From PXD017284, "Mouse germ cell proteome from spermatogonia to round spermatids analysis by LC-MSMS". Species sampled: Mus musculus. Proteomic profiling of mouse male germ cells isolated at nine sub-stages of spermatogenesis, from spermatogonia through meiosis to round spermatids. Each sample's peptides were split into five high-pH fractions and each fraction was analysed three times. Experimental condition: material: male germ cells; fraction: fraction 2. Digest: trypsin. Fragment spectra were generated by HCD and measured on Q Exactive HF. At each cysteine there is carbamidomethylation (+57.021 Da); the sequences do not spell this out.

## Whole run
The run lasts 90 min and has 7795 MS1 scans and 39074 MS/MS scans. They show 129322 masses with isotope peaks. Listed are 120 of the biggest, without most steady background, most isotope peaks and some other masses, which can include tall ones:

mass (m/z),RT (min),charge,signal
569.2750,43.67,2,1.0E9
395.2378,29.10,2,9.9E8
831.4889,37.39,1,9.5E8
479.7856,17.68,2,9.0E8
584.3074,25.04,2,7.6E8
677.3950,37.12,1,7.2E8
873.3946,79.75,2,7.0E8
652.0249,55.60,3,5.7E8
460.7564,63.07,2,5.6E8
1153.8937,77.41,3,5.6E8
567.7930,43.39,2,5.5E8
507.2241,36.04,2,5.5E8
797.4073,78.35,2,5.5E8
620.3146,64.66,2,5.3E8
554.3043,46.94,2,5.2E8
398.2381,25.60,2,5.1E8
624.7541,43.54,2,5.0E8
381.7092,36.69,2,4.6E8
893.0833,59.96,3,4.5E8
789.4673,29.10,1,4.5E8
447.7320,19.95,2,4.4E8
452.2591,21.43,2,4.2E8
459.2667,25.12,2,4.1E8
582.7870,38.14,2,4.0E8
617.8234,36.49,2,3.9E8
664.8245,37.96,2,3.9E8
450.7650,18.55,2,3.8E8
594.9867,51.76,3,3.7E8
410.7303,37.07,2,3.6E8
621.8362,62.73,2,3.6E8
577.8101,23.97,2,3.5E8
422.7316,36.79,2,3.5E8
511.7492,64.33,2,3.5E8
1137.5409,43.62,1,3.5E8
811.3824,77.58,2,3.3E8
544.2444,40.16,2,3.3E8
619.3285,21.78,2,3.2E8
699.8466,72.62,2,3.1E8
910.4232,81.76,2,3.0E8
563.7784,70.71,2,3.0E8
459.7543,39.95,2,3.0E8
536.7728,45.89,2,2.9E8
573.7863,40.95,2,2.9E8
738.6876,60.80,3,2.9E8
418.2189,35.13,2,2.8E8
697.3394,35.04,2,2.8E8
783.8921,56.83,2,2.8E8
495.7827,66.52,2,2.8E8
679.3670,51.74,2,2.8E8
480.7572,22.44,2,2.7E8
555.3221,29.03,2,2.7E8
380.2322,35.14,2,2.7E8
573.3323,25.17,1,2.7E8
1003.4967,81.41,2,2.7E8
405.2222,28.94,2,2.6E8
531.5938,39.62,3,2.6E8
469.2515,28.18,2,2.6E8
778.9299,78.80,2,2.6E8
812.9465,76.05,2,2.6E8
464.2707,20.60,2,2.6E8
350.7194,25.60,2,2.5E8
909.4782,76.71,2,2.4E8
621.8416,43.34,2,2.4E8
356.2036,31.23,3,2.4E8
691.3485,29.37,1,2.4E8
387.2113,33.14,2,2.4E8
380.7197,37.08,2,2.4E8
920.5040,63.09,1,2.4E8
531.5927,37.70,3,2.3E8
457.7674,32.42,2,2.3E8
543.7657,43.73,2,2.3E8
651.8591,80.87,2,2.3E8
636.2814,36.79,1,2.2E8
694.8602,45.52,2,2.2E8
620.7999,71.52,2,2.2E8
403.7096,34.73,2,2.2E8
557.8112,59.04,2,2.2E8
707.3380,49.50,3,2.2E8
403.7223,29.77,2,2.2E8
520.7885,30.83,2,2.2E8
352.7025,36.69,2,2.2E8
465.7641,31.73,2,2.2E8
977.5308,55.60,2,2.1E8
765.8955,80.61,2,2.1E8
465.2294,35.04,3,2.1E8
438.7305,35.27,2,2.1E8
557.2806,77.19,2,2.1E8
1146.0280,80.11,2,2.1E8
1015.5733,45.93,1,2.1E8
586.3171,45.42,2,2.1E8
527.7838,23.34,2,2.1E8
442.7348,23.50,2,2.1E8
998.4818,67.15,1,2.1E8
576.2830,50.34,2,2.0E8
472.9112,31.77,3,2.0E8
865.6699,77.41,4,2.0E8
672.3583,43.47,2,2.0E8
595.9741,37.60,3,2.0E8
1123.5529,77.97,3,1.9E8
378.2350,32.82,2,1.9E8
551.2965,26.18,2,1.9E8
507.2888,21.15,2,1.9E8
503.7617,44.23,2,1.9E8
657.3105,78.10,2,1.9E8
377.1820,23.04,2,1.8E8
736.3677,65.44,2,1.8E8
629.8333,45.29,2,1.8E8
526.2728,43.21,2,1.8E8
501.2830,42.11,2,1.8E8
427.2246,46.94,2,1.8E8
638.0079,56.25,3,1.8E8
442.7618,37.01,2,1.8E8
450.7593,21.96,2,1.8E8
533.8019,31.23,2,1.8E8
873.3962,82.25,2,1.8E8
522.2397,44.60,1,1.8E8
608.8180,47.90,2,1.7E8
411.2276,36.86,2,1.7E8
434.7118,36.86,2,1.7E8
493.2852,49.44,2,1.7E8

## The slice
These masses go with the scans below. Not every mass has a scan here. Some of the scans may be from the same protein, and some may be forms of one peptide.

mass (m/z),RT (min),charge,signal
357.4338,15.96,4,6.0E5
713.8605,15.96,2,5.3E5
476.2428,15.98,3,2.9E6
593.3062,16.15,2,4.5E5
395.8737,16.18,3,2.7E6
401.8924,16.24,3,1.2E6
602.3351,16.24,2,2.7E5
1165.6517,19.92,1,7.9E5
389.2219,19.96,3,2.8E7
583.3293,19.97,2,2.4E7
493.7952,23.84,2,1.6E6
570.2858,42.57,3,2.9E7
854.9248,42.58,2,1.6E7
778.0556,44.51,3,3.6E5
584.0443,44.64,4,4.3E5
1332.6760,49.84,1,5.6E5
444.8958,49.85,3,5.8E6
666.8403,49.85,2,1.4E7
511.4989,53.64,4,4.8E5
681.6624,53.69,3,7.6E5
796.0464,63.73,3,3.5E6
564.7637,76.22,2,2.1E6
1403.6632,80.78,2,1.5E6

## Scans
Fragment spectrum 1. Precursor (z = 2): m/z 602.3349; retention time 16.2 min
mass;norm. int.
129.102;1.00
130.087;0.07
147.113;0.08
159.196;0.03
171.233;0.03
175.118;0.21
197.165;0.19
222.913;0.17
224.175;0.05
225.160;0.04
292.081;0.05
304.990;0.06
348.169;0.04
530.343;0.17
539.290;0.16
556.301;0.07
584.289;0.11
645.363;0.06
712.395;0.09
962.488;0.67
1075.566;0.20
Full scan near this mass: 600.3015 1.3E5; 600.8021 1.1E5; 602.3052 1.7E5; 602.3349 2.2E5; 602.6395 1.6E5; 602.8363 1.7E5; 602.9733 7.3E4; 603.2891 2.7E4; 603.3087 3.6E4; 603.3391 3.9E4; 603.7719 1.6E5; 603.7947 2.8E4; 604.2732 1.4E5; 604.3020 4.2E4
Likeliest peptide: KISTEDINKR (0.99)
Fragment assignments: 175.118: y1, 224.175: b2-H2O, 225.160: b2-NH3, 530.343: y4, 645.363: y5, 962.488: y8, 1075.566: y9

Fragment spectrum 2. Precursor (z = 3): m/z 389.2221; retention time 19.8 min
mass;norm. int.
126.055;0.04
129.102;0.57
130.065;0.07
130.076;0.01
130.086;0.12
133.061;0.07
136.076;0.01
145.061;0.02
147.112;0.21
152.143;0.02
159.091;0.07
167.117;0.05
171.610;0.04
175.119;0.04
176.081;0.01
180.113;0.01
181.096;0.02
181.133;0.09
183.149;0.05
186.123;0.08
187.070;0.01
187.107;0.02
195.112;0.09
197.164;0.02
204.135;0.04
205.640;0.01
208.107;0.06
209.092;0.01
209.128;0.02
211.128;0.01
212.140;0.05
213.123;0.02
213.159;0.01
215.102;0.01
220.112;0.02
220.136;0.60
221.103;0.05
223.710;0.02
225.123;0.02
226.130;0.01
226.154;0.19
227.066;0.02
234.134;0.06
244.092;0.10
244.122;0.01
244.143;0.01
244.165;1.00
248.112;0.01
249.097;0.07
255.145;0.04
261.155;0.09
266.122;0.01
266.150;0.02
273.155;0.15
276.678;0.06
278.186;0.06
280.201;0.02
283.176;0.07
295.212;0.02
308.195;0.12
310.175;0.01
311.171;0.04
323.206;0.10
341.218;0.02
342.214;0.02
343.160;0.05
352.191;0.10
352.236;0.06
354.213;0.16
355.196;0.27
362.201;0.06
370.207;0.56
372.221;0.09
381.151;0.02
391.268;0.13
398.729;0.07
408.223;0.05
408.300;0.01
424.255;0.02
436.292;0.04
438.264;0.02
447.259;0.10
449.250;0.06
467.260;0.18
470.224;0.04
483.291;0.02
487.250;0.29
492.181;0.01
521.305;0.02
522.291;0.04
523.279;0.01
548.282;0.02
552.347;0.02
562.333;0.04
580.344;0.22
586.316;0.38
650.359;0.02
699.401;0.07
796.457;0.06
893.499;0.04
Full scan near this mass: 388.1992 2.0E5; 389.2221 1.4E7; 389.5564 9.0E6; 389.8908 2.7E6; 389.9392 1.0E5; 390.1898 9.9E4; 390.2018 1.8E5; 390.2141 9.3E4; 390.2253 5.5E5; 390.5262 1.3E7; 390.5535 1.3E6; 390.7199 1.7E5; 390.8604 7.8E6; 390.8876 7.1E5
Likeliest peptide: SGKPPLVDQPK (0.99)
Fragment assignments: 129.102: y1-H2O, 130.086: y1-NH3, 145.061: b2, 147.112: y1, 167.117: int(PP-CO), 186.123: int(GK), 187.107: int(VD-CO), 195.112: int(PP), 213.159: int(LV), 215.102: int(VD), 226.154: y2-H2O, 234.134: b5^2, 244.092: int(DQ), 244.165: y2, 255.145: b3-H2O, 273.155: b3, 283.176: int(GKP), 308.195: int(PPL), 323.206: int(KPP), 342.214: a4, 343.160: int(VDQ), 354.213: y3-H2O, 355.196: y3-NH3, 370.207: b4, 372.221: y3, 398.729: y7^2, 436.292: int(KPPL), 447.259: y8^2, 449.250: b5-H2O, 467.260: b5, 470.224: y4-NH3, 487.250: y4, 522.291: int(PPLVD), 552.347: a6, 562.333: b6-H2O, 580.344: b6, 586.316: y5, 699.401: y6, 796.457: y7, 893.499: y8

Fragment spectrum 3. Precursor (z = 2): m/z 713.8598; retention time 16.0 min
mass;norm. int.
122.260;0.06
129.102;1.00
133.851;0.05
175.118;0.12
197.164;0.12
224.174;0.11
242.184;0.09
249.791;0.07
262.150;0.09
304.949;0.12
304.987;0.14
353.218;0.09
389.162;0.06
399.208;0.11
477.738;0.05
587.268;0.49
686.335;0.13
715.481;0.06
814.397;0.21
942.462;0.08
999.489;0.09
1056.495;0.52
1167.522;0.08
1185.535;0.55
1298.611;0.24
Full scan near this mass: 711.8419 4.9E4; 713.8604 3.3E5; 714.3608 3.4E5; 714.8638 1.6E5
Likeliest peptide: KLEGGQQVGMHSR (0.99)
Fragment assignments: 175.118: y1, 224.174: b2-H2O, 242.184: b2, 262.150: y2, 353.218: b3-H2O, 399.208: y3, 587.268: y5, 686.335: y6, 814.397: y7, 942.462: y8, 1056.495: y10, 1167.522: y11-H2O, 1185.535: y11, 1298.611: y12

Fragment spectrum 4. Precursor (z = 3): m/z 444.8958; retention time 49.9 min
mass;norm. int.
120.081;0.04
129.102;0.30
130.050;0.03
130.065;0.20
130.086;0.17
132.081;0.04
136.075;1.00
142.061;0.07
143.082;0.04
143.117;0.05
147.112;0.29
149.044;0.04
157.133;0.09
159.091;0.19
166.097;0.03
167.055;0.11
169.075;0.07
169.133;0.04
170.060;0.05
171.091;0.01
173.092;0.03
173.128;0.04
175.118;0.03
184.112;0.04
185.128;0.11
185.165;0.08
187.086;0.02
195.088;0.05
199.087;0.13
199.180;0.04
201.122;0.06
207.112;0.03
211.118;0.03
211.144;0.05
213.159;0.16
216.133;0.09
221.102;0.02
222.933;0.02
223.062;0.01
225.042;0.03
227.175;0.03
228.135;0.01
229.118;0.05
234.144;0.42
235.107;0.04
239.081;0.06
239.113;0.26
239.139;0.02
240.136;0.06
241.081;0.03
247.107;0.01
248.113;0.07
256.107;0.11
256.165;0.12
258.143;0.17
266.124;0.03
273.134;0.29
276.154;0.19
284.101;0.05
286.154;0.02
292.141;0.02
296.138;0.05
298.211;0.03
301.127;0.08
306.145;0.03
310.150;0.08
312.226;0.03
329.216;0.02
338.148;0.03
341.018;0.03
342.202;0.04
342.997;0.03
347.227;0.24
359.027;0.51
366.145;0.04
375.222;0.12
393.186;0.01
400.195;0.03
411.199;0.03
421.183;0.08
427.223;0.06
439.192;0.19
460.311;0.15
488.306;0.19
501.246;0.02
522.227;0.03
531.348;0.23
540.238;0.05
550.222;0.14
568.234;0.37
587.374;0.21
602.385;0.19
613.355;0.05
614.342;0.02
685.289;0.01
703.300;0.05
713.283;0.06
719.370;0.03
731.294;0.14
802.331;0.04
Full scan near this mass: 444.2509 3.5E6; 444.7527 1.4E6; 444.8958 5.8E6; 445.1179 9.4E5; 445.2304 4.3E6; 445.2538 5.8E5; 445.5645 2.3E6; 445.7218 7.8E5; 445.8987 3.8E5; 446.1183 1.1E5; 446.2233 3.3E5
Likeliest peptide: HTAEEYAALLSK (0.99)
Fragment assignments: 129.102: y1-H2O, 130.086: y1-NH3, 136.075: imm. Y, 143.082: int(AA), 147.112: y1, 157.133: int(AL-CO), 173.092: int(TA), 173.128: int(LS-CO), 185.128: int(AL), 199.180: int(LL-CO), 201.122: int(LS), 207.112: int(YA-CO), 211.118: a2, 216.133: y2-H2O, 221.102: b2-H2O, 227.175: int(LL), 234.144: y2, 235.107: int(YA), 239.113: b2, 256.165: int(AAL), 292.141: b3-H2O, 298.211: int(ALL), 306.145: int(YAA), 310.150: b3, 329.216: y3-H2O, 347.227: y3, 411.199: a4, 421.183: b4-H2O, 439.192: b4, 460.311: y4, 531.348: y5, 540.238: a5, 550.222: b5-H2O, 568.234: b5, 602.385: y6, 703.300: a6, 713.283: b6-H2O, 731.294: b6, 802.331: b7

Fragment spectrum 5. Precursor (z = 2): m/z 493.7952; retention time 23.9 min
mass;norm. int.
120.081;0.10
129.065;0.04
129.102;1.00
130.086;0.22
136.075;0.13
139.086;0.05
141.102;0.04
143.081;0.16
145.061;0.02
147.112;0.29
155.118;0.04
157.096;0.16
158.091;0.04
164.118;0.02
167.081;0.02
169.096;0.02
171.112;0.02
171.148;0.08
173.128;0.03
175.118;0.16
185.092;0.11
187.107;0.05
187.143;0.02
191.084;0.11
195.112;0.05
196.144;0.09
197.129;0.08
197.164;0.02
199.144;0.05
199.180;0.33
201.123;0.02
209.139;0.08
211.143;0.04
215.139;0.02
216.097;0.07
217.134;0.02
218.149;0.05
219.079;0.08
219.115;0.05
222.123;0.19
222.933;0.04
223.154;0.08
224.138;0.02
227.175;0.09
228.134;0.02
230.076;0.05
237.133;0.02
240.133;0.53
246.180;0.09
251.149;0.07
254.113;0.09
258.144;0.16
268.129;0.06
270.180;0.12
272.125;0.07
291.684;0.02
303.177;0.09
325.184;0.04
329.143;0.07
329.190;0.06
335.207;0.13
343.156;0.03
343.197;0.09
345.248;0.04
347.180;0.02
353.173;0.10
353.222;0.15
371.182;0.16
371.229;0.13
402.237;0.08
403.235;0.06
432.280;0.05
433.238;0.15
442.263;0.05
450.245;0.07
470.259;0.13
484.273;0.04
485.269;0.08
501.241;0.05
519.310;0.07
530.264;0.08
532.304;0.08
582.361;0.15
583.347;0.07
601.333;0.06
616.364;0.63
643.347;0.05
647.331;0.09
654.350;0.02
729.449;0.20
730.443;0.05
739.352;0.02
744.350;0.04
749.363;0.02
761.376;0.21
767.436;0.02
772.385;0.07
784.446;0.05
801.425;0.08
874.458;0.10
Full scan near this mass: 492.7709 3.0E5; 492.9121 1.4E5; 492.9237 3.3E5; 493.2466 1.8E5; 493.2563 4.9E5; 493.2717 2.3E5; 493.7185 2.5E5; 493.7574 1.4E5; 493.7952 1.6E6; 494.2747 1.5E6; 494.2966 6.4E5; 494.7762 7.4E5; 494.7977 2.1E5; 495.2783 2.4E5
Likeliest peptide: EKLPSSVVK (0.99)
Fragment assignments: 129.102: y1-H2O, 130.086: y1-NH3, 147.112: y1, 240.133: b2-H2O, 246.180: y2, 254.113: int(PSS-H2O), 258.144: b2, 272.125: int(PSS), 345.248: y3, 371.229: b3, 432.280: y4, 470.259: int(PSSVV), 519.310: y5, 616.364: y6, 729.449: y7
Likely interfering peptide: ILNDVSQAK (2+, m/z 494.27): 218.149: y2, 227.175: b2, 433.238: y4, 532.304: y5, 647.331: y6, 761.376: y7, 874.458: y8

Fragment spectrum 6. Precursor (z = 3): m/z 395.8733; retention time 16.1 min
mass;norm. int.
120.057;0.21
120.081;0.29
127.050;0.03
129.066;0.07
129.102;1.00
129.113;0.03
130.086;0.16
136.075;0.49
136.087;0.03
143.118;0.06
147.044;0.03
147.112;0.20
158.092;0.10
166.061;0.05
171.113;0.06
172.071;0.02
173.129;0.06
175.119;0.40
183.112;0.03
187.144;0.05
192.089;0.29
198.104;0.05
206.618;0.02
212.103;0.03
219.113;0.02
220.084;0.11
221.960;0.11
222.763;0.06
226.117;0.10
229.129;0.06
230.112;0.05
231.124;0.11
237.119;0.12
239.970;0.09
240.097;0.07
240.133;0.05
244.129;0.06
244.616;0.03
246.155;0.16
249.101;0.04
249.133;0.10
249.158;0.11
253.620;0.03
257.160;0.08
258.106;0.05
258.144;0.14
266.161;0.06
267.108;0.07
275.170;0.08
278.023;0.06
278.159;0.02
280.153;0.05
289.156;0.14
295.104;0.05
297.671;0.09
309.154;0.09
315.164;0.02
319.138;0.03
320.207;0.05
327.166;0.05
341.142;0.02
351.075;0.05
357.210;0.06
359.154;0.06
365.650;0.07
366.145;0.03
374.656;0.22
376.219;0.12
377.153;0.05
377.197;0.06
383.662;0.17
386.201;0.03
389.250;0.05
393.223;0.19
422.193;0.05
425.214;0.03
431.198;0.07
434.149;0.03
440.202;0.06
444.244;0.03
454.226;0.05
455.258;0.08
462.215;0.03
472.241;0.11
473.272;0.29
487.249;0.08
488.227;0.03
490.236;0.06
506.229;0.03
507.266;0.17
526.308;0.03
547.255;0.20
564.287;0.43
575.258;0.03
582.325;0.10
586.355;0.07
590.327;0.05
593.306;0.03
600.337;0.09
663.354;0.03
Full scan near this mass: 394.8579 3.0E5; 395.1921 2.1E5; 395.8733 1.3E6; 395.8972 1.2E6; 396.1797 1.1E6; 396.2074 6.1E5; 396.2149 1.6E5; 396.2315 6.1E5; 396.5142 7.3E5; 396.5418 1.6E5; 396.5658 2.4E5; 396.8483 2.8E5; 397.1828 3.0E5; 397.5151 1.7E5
Likeliest peptide: KHEQVGNFAR (0.99)
Fragment assignments: 120.081: imm. F, 129.113: imm. R, 158.092: y1-NH3, 175.119: y1, 198.104: b3^2, 229.129: y2-NH3, 246.155: y2, 249.133: b2-NH3, 253.620: b4-NH3^2, 266.161: b2, 319.138: int(GNF), 393.223: y3, 490.236: y4-NH3, 506.229: b4-NH3, 507.266: y4, 547.255: y5-NH3, 564.287: y5, 593.306: prec^2, 663.354: y6
Likely interfering peptide: IKDDKLPTQK (3+, m/z 395.90): 147.112: y1, 275.170: y2, 357.210: b3, 376.219: y3, 472.241: b4, 473.272: y4, 586.355: y5, 600.337: b5

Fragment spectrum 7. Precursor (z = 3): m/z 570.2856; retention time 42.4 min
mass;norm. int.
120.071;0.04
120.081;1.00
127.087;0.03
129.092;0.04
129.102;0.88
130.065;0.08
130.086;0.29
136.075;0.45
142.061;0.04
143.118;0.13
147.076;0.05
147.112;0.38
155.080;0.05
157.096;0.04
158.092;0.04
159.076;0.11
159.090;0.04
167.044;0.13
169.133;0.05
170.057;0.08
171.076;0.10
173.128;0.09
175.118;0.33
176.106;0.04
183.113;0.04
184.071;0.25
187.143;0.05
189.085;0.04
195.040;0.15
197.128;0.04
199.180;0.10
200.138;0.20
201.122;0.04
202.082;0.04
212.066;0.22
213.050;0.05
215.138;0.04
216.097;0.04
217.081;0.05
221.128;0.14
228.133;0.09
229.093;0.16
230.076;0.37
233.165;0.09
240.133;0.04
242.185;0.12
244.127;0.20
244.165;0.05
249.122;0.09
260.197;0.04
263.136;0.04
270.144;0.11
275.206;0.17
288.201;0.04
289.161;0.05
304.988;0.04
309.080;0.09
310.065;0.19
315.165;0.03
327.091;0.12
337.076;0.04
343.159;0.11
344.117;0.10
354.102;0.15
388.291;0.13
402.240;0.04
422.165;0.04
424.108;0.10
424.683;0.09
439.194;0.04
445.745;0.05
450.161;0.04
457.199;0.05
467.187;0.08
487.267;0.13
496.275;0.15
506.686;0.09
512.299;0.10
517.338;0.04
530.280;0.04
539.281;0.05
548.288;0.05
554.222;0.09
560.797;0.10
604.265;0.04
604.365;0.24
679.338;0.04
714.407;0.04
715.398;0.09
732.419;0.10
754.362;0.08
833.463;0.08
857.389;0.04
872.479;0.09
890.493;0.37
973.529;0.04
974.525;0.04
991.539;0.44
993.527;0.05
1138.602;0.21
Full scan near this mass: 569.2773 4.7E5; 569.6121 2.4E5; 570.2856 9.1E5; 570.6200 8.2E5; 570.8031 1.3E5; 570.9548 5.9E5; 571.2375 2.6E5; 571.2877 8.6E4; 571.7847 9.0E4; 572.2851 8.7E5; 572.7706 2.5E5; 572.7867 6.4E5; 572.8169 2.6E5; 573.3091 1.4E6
Likeliest peptide: NNDNLFTGTQSELKK (0.99)
Fragment assignments: 120.081: imm. F, 129.102: y1-H2O, 130.086: y1-NH3, 147.112: y1, 159.076: int(TG), 189.085: int(SE-CO), 200.138: int(NL-CO), 202.082: int(ND-CO), 212.066: b2-NH3, 216.097: int(QS), 217.081: int(SE), 221.128: int(FT-CO), 228.133: int(NL), 229.093: b2, 230.076: int(ND), 242.185: int(LK), 249.122: int(FT), 275.206: y2, 327.091: b3-NH3, 343.159: int(DNL), 344.117: b3, 388.291: y3, 445.745: y8^2, 457.199: int(NDNL), 487.267: y9-H2O^2, 496.275: y9^2, 517.338: y4, 554.222: b5-NH3, 560.797: y10-H2O^2, 604.365: y5, 714.407: y6-H2O, 715.398: y6-NH3, 732.419: y6, 833.463: y7, 872.479: y8-H2O, 890.493: y8, 973.529: y9-H2O, 974.525: y9-NH3, 991.539: y9, 1138.602: y10

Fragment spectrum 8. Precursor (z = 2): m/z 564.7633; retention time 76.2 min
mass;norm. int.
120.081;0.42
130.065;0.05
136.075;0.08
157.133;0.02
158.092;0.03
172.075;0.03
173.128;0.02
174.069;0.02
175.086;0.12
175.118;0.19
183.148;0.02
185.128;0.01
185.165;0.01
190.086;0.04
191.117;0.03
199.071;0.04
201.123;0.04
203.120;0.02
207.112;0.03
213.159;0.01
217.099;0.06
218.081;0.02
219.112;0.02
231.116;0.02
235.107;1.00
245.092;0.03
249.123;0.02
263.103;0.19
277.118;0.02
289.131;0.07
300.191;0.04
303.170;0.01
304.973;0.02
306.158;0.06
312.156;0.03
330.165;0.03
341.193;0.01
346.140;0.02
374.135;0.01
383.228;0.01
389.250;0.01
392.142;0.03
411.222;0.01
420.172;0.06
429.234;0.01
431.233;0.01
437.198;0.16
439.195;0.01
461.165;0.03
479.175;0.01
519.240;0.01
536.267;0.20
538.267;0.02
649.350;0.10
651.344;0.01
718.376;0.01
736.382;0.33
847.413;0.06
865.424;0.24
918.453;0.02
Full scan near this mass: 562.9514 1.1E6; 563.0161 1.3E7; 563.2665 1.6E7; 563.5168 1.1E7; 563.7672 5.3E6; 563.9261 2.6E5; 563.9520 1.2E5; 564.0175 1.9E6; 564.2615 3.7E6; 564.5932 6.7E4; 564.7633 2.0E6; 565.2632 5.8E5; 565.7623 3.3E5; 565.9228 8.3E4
Likeliest peptide: DFESLVMMR picked at isotope +1 (0.99)
Fragment assignments: 120.081: imm. F, 158.092: y1-NH3, 173.128: int(SL-CO), 175.118: y1, 185.165: int(LV-CO), 201.123: int(SL), 203.120: int(VM-CO), 213.159: int(LV), 231.116: int(VM), 235.107: a2, 245.092: b2-H2O, 249.123: int(FE-CO), 263.103: b2, 277.118: int(FE), 289.131: y2-NH3, 300.191: int(SLV), 306.158: y2, 312.156: int(ESL-H2O), 330.165: int(ESL), 374.135: b3-H2O, 392.142: b3, 420.172: y3-NH3, 429.234: int(ESLV), 431.233: int(SLVM), 437.198: y3, 461.165: b4-H2O, 479.175: b4, 519.240: y4-NH3, 536.267: y4, 649.350: y5, 718.376: y6-H2O, 736.382: y6, 847.413: y7-H2O, 865.424: y7

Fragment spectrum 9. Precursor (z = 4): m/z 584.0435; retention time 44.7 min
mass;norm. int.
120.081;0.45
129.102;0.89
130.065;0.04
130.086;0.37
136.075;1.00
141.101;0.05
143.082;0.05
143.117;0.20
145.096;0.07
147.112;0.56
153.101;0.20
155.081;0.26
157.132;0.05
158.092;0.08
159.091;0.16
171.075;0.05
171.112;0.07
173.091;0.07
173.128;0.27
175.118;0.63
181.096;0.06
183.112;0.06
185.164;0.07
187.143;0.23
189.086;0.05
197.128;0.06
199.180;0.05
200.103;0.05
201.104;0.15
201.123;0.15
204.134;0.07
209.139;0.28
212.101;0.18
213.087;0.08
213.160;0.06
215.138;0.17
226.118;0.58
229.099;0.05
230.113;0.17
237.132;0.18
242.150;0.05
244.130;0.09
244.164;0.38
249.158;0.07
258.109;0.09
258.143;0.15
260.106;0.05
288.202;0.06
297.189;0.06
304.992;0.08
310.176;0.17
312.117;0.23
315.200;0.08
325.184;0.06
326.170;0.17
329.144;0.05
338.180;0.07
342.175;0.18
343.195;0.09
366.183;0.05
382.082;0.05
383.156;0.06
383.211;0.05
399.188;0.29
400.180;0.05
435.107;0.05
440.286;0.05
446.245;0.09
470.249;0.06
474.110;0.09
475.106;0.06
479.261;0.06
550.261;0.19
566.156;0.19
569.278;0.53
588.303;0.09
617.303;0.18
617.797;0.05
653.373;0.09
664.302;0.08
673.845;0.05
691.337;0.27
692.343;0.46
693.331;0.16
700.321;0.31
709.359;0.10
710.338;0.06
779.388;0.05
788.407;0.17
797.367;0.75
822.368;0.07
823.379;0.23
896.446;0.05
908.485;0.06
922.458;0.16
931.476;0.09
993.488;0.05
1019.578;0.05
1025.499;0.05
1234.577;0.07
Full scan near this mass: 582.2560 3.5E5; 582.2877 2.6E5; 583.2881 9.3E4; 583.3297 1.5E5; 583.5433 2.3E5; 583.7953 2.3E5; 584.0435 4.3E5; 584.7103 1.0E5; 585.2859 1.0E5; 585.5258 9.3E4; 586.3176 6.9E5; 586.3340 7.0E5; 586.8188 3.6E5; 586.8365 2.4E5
Likeliest peptide: QEAAQLDRPGQGIAVPMGEAHR picked at isotope +2 (0.90)
Fragment assignments: 158.092: y1-NH3, 175.118: y1, 230.113: a2, 242.150: int(GIA), 258.109: b2, 312.117: b3-NH3, 329.144: b3, 366.183: y3-NH3, 383.156: b4-NH3, 383.211: y3, 399.188: y7^2, 400.180: b4, 569.278: y5, 617.303: b12-H2O^2, 617.797: b12-NH3^2, 673.845: b13-H2O^2, 700.321: y6, 709.359: b14-H2O^2, 788.407: y15^2, 797.367: y7, 896.446: y8, 993.488: y19-NH3^2, 1234.577: b12-NH3

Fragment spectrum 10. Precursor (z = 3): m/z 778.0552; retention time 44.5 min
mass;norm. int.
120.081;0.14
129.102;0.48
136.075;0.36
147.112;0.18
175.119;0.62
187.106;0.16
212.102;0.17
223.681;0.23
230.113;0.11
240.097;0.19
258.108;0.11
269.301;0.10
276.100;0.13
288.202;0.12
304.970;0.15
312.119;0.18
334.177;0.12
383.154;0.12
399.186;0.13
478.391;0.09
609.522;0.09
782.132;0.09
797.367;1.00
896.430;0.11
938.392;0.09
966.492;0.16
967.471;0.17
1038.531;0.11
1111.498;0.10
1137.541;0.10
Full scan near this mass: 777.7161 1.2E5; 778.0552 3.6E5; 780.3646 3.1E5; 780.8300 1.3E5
Likeliest peptide: QEAAQLDRPGQGIAVPMGEAHR picked at isotope +1 (0.90)
Fragment assignments: 175.119: y1, 230.113: a2, 240.097: b2-H2O, 258.108: b2, 312.119: b3-NH3, 383.154: b4-NH3, 399.186: y7^2, 797.367: y7, 896.430: y8, 966.492: y18^2, 967.471: y9

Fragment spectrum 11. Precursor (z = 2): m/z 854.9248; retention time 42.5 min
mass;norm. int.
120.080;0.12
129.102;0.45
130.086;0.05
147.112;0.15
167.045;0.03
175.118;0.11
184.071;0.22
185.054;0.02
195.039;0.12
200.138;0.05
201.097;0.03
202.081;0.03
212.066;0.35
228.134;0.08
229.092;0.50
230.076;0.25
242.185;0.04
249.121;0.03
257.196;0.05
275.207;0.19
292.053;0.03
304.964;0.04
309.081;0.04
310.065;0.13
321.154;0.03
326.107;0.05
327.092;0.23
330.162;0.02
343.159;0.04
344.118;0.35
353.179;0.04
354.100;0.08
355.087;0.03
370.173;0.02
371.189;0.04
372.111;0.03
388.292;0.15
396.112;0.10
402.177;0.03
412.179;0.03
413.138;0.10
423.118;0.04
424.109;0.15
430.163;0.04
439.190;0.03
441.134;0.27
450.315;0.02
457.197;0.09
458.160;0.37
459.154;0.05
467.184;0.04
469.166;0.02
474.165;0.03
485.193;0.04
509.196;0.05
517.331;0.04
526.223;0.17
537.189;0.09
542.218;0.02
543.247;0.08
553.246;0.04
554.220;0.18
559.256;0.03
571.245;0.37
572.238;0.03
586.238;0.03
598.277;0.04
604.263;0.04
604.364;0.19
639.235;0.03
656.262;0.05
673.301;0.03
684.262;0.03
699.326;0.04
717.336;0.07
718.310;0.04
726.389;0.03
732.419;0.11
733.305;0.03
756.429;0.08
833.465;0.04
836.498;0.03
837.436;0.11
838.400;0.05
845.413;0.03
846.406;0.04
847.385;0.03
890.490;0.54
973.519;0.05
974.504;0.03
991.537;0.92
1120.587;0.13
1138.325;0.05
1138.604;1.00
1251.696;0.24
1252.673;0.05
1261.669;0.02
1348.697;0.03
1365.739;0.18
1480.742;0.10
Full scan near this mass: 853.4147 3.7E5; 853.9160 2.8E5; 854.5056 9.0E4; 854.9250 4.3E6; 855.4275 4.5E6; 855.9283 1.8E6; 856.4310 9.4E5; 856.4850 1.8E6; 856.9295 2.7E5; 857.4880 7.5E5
The same neutral mass as scan 7, in a different charge state and at about the same time. Shared peaks include that scan's y3, y4, y5, y6, y7, y8, y9 and y10.
Likeliest peptide: NNDNLFTGTQSELKK (0.99)
Fragment assignments: 120.080: imm. F, 129.102: y1-H2O, 130.086: y1-NH3, 147.112: y1, 200.138: int(NL-CO), 201.097: a2, 202.081: int(ND-CO), 212.066: b2-NH3, 228.134: int(NL), 229.092: b2, 230.076: int(ND), 242.185: int(LK), 249.121: int(FT), 257.196: y2-H2O, 275.207: y2, 326.107: b3-H2O, 327.092: b3-NH3, 330.162: int(SEL), 343.159: int(DNL), 344.118: b3, 388.292: y3, 430.163: a4, 441.134: b4-NH3, 458.160: b4, 517.331: y4, 543.247: a5, 554.220: b5-NH3, 571.245: b5, 604.364: y5, 718.310: b6, 732.419: y6, 833.465: y7, 846.406: prec-NH3^2, 890.490: y8, 973.519: y9-H2O, 974.504: y9-NH3, 991.537: y9, 1120.587: y10-H2O, 1138.604: y10, 1251.696: y11, 1348.697: y12-NH3, 1365.739: y12, 1480.742: y13

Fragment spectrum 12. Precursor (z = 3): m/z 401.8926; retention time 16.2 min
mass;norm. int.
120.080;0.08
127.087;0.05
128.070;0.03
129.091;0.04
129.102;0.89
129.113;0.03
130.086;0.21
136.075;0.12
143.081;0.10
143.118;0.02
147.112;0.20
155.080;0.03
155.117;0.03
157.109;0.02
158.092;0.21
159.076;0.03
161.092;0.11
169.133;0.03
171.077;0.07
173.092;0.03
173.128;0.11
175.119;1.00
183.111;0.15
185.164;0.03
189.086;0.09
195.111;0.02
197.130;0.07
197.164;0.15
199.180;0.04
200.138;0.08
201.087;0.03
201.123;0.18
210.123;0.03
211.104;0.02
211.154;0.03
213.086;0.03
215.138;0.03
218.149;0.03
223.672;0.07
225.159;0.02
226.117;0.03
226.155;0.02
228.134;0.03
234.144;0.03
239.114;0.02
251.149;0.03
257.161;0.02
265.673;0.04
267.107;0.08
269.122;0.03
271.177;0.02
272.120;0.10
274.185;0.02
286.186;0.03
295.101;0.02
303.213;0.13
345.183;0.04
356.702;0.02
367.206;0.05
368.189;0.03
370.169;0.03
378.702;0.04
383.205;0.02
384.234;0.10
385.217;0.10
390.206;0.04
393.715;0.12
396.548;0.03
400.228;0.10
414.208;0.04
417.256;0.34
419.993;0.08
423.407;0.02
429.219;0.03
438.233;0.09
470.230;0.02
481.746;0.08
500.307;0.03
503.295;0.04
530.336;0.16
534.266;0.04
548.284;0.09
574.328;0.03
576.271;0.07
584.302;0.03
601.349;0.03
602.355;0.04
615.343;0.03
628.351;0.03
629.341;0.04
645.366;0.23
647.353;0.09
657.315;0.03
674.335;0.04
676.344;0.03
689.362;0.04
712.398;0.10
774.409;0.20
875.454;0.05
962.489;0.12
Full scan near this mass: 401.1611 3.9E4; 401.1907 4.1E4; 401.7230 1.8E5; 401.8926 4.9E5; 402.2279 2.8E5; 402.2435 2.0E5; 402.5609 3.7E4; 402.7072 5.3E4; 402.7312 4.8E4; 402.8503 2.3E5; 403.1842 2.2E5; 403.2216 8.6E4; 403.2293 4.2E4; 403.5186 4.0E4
Same neutral mass as scan 1, in a different charge state and at about the same time. The peaks in common include that scan's y1, y4, y5 and y8.
Likeliest peptide: KISTEDINKR (0.99)
Fragment assignments: 129.113: imm. R, 157.109: y1-H2O, 158.092: y1-NH3, 175.119: y1, 225.159: b2-NH3, 257.161: y4-NH3^2, 265.673: y4^2, 286.186: y2-NH3, 303.213: y2, 378.702: y6-H2O^2, 400.228: y3-NH3, 417.256: y3, 438.233: y7^2, 481.746: y8^2, 530.336: y4, 645.366: y5, 674.335: b6, 774.409: y6, 875.454: y7, 962.489: y8

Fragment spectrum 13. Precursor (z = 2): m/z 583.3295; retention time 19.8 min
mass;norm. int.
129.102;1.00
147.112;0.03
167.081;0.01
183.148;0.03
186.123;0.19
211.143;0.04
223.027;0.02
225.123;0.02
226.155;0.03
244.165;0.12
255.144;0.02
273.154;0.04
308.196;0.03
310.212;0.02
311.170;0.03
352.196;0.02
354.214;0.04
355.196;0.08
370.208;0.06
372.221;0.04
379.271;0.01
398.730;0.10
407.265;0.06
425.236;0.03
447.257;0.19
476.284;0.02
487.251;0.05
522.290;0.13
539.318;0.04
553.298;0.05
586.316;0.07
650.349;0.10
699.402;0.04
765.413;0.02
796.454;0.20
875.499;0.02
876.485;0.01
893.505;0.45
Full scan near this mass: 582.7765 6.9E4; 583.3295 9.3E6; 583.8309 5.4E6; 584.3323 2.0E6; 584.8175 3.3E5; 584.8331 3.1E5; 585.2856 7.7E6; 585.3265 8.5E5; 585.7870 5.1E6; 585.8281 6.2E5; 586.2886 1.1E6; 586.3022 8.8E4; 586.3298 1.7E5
The same neutral mass as scan 2, in a different charge state and at about the same time. The peaks in common include that scan's y3, y4, y5, y6, y7, y7^2, y8 and y8^2.
Likeliest peptide: SGKPPLVDQPK (0.99)
Fragment assignments: 129.102: y1-H2O, 147.112: y1, 183.148: int(PL-CO), 186.123: int(GK), 211.143: int(PL), 226.155: y2-H2O, 244.165: y2, 255.144: b3-H2O, 273.154: b3, 308.196: int(PPL), 310.212: int(PLV), 352.196: b4-H2O, 354.214: y3-H2O, 355.196: y3-NH3, 370.208: b4, 372.221: y3, 398.730: y7^2, 407.265: int(PPLV), 425.236: int(PLVD), 447.257: y8^2, 487.251: y4, 522.290: int(PPLVD), 553.298: int(PLVDQ), 586.316: y5, 650.349: int(PPLVDQ), 699.402: y6, 796.454: y7, 875.499: y8-H2O, 876.485: y8-NH3, 893.505: y8

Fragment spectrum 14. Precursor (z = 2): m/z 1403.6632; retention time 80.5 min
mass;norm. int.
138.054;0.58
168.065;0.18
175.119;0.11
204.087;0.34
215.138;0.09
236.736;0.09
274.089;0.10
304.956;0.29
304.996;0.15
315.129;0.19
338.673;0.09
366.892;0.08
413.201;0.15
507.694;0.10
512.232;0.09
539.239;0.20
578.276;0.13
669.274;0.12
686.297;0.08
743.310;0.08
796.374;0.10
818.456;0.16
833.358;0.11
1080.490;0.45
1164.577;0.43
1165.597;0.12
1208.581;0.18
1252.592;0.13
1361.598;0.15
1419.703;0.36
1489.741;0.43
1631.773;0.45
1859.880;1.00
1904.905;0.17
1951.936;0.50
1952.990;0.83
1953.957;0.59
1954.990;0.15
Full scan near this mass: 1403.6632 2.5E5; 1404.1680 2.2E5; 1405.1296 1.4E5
Likeliest peptide: ELENAEFIPMPDSPAPLSAAFSQSEK picked at isotope +1 (0.90)
Fragment assignments: 215.138: a2, 315.129: int(ENA), 539.239: b5-H2O, 578.276: y5, 669.274: b6-NH3, 686.297: b6, 796.374: y7, 833.358: b7, 1164.577: y11, 1208.581: y23-H2O^2, 1419.703: y14, 1631.773: y16, 1859.880: y18

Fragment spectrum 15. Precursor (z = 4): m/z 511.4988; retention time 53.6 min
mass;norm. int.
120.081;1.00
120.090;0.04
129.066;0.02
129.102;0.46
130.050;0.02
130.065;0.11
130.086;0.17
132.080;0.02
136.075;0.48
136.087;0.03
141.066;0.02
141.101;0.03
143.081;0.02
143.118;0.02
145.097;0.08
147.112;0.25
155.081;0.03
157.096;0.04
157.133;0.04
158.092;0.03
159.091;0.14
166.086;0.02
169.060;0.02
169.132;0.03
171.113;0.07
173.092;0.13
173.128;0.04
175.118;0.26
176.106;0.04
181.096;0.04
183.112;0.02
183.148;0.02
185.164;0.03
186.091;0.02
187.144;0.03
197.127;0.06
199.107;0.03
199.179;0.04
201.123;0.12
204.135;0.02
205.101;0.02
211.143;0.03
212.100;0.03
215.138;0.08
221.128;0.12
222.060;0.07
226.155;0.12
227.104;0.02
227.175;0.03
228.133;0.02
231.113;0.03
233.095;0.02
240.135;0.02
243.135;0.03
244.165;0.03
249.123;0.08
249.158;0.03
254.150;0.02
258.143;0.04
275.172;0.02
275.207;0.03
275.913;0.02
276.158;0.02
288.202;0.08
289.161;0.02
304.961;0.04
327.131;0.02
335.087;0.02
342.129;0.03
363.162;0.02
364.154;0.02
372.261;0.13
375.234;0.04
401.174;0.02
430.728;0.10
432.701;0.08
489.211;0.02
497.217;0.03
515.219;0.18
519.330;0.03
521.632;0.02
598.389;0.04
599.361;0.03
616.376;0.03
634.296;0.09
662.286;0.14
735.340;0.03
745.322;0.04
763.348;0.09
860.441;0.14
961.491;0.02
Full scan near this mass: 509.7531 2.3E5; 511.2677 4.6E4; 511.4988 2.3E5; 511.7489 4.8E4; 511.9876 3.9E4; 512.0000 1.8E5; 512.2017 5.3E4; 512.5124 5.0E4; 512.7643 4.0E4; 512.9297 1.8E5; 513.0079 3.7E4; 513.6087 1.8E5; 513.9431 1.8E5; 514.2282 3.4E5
Likeliest peptide: REDGGFTFTATPEDFPKK (0.99)
Fragment assignments: 120.081: imm. F, 129.102: y1-H2O, 130.086: y1-NH3, 147.112: y1, 275.207: y2, 342.129: int(PED), 363.162: int(GGFT), 372.261: y3, 401.174: b3, 430.728: y7^2, 497.217: b5-H2O, 515.219: b5, 519.330: y4, 634.296: a6, 662.286: b6, 735.340: a7, 745.322: b7-H2O, 763.348: b7, 860.441: y7, 961.491: y8

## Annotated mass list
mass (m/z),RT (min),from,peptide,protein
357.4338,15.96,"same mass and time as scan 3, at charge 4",KLEGGQQVGMHSR,Nek9
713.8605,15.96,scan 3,KLEGGQQVGMHSR,Nek9
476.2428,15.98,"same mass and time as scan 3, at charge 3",KLEGGQQVGMHSR,Nek9
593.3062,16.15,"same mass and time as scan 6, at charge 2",KHEQVGNFAR,Eloa
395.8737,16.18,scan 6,KHEQVGNFAR,Eloa
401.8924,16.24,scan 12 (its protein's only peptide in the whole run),KISTEDINKR,Cdk16 (rests on one peptide)
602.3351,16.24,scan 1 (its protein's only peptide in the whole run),KISTEDINKR,Cdk16 (rests on one peptide)
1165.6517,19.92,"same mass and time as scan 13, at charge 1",SGKPPLVDQPK,Sycp3
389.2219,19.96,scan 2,SGKPPLVDQPK,Sycp3
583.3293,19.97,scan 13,SGKPPLVDQPK,Sycp3
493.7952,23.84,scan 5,EKLPSSVVK,Eloa
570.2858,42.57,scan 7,NNDNLFTGTQSELKK,Sycp3
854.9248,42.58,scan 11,NNDNLFTGTQSELKK,Sycp3
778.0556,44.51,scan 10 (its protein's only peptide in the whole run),QEAAQLDRPGQGIAVPMGEAHR picked at isotope +1,Slc38a10 (rests on one peptide)
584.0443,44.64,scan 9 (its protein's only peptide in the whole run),QEAAQLDRPGQGIAVPMGEAHR picked at isotope +2,Slc38a10 (rests on one peptide)
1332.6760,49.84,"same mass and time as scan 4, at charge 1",HTAEEYAALLSK,Nmral1
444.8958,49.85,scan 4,HTAEEYAALLSK,Nmral1
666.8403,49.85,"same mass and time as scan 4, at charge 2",HTAEEYAALLSK,Nmral1
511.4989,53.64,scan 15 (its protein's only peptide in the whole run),REDGGFTFTATPEDFPKK,Tbl2 (rests on one peptide)
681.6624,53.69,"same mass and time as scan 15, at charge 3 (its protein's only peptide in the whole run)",REDGGFTFTATPEDFPKK,Tbl2 (rests on one peptide)
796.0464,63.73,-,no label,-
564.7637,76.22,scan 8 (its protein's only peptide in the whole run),DFESLVMMR picked at isotope +1,Dnajc17 (rests on one peptide)
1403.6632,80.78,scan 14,ELENAEFIPMPDSPAPLSAAFSQSEK picked at isotope +1,Nek9

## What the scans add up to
- Scans 2, 7, 11 and 13: 2 peptides of Synaptonemal complex protein 3 (Sycp3, P70281). These scans cover residues 32-42 and 210-224 of its 254 residues.
- Scans 3 and 14: 2 peptides of Serine/threonine-protein kinase Nek9 (Nek9, Q8K1R7). These scans cover residues 822-847 and 938-950 of its 984 residues.
- Scans 5 and 6: 2 peptides of Elongin-A (Eloa, Q8CB77). These scans cover residues 57-66 and 286-294 of its 773 residues.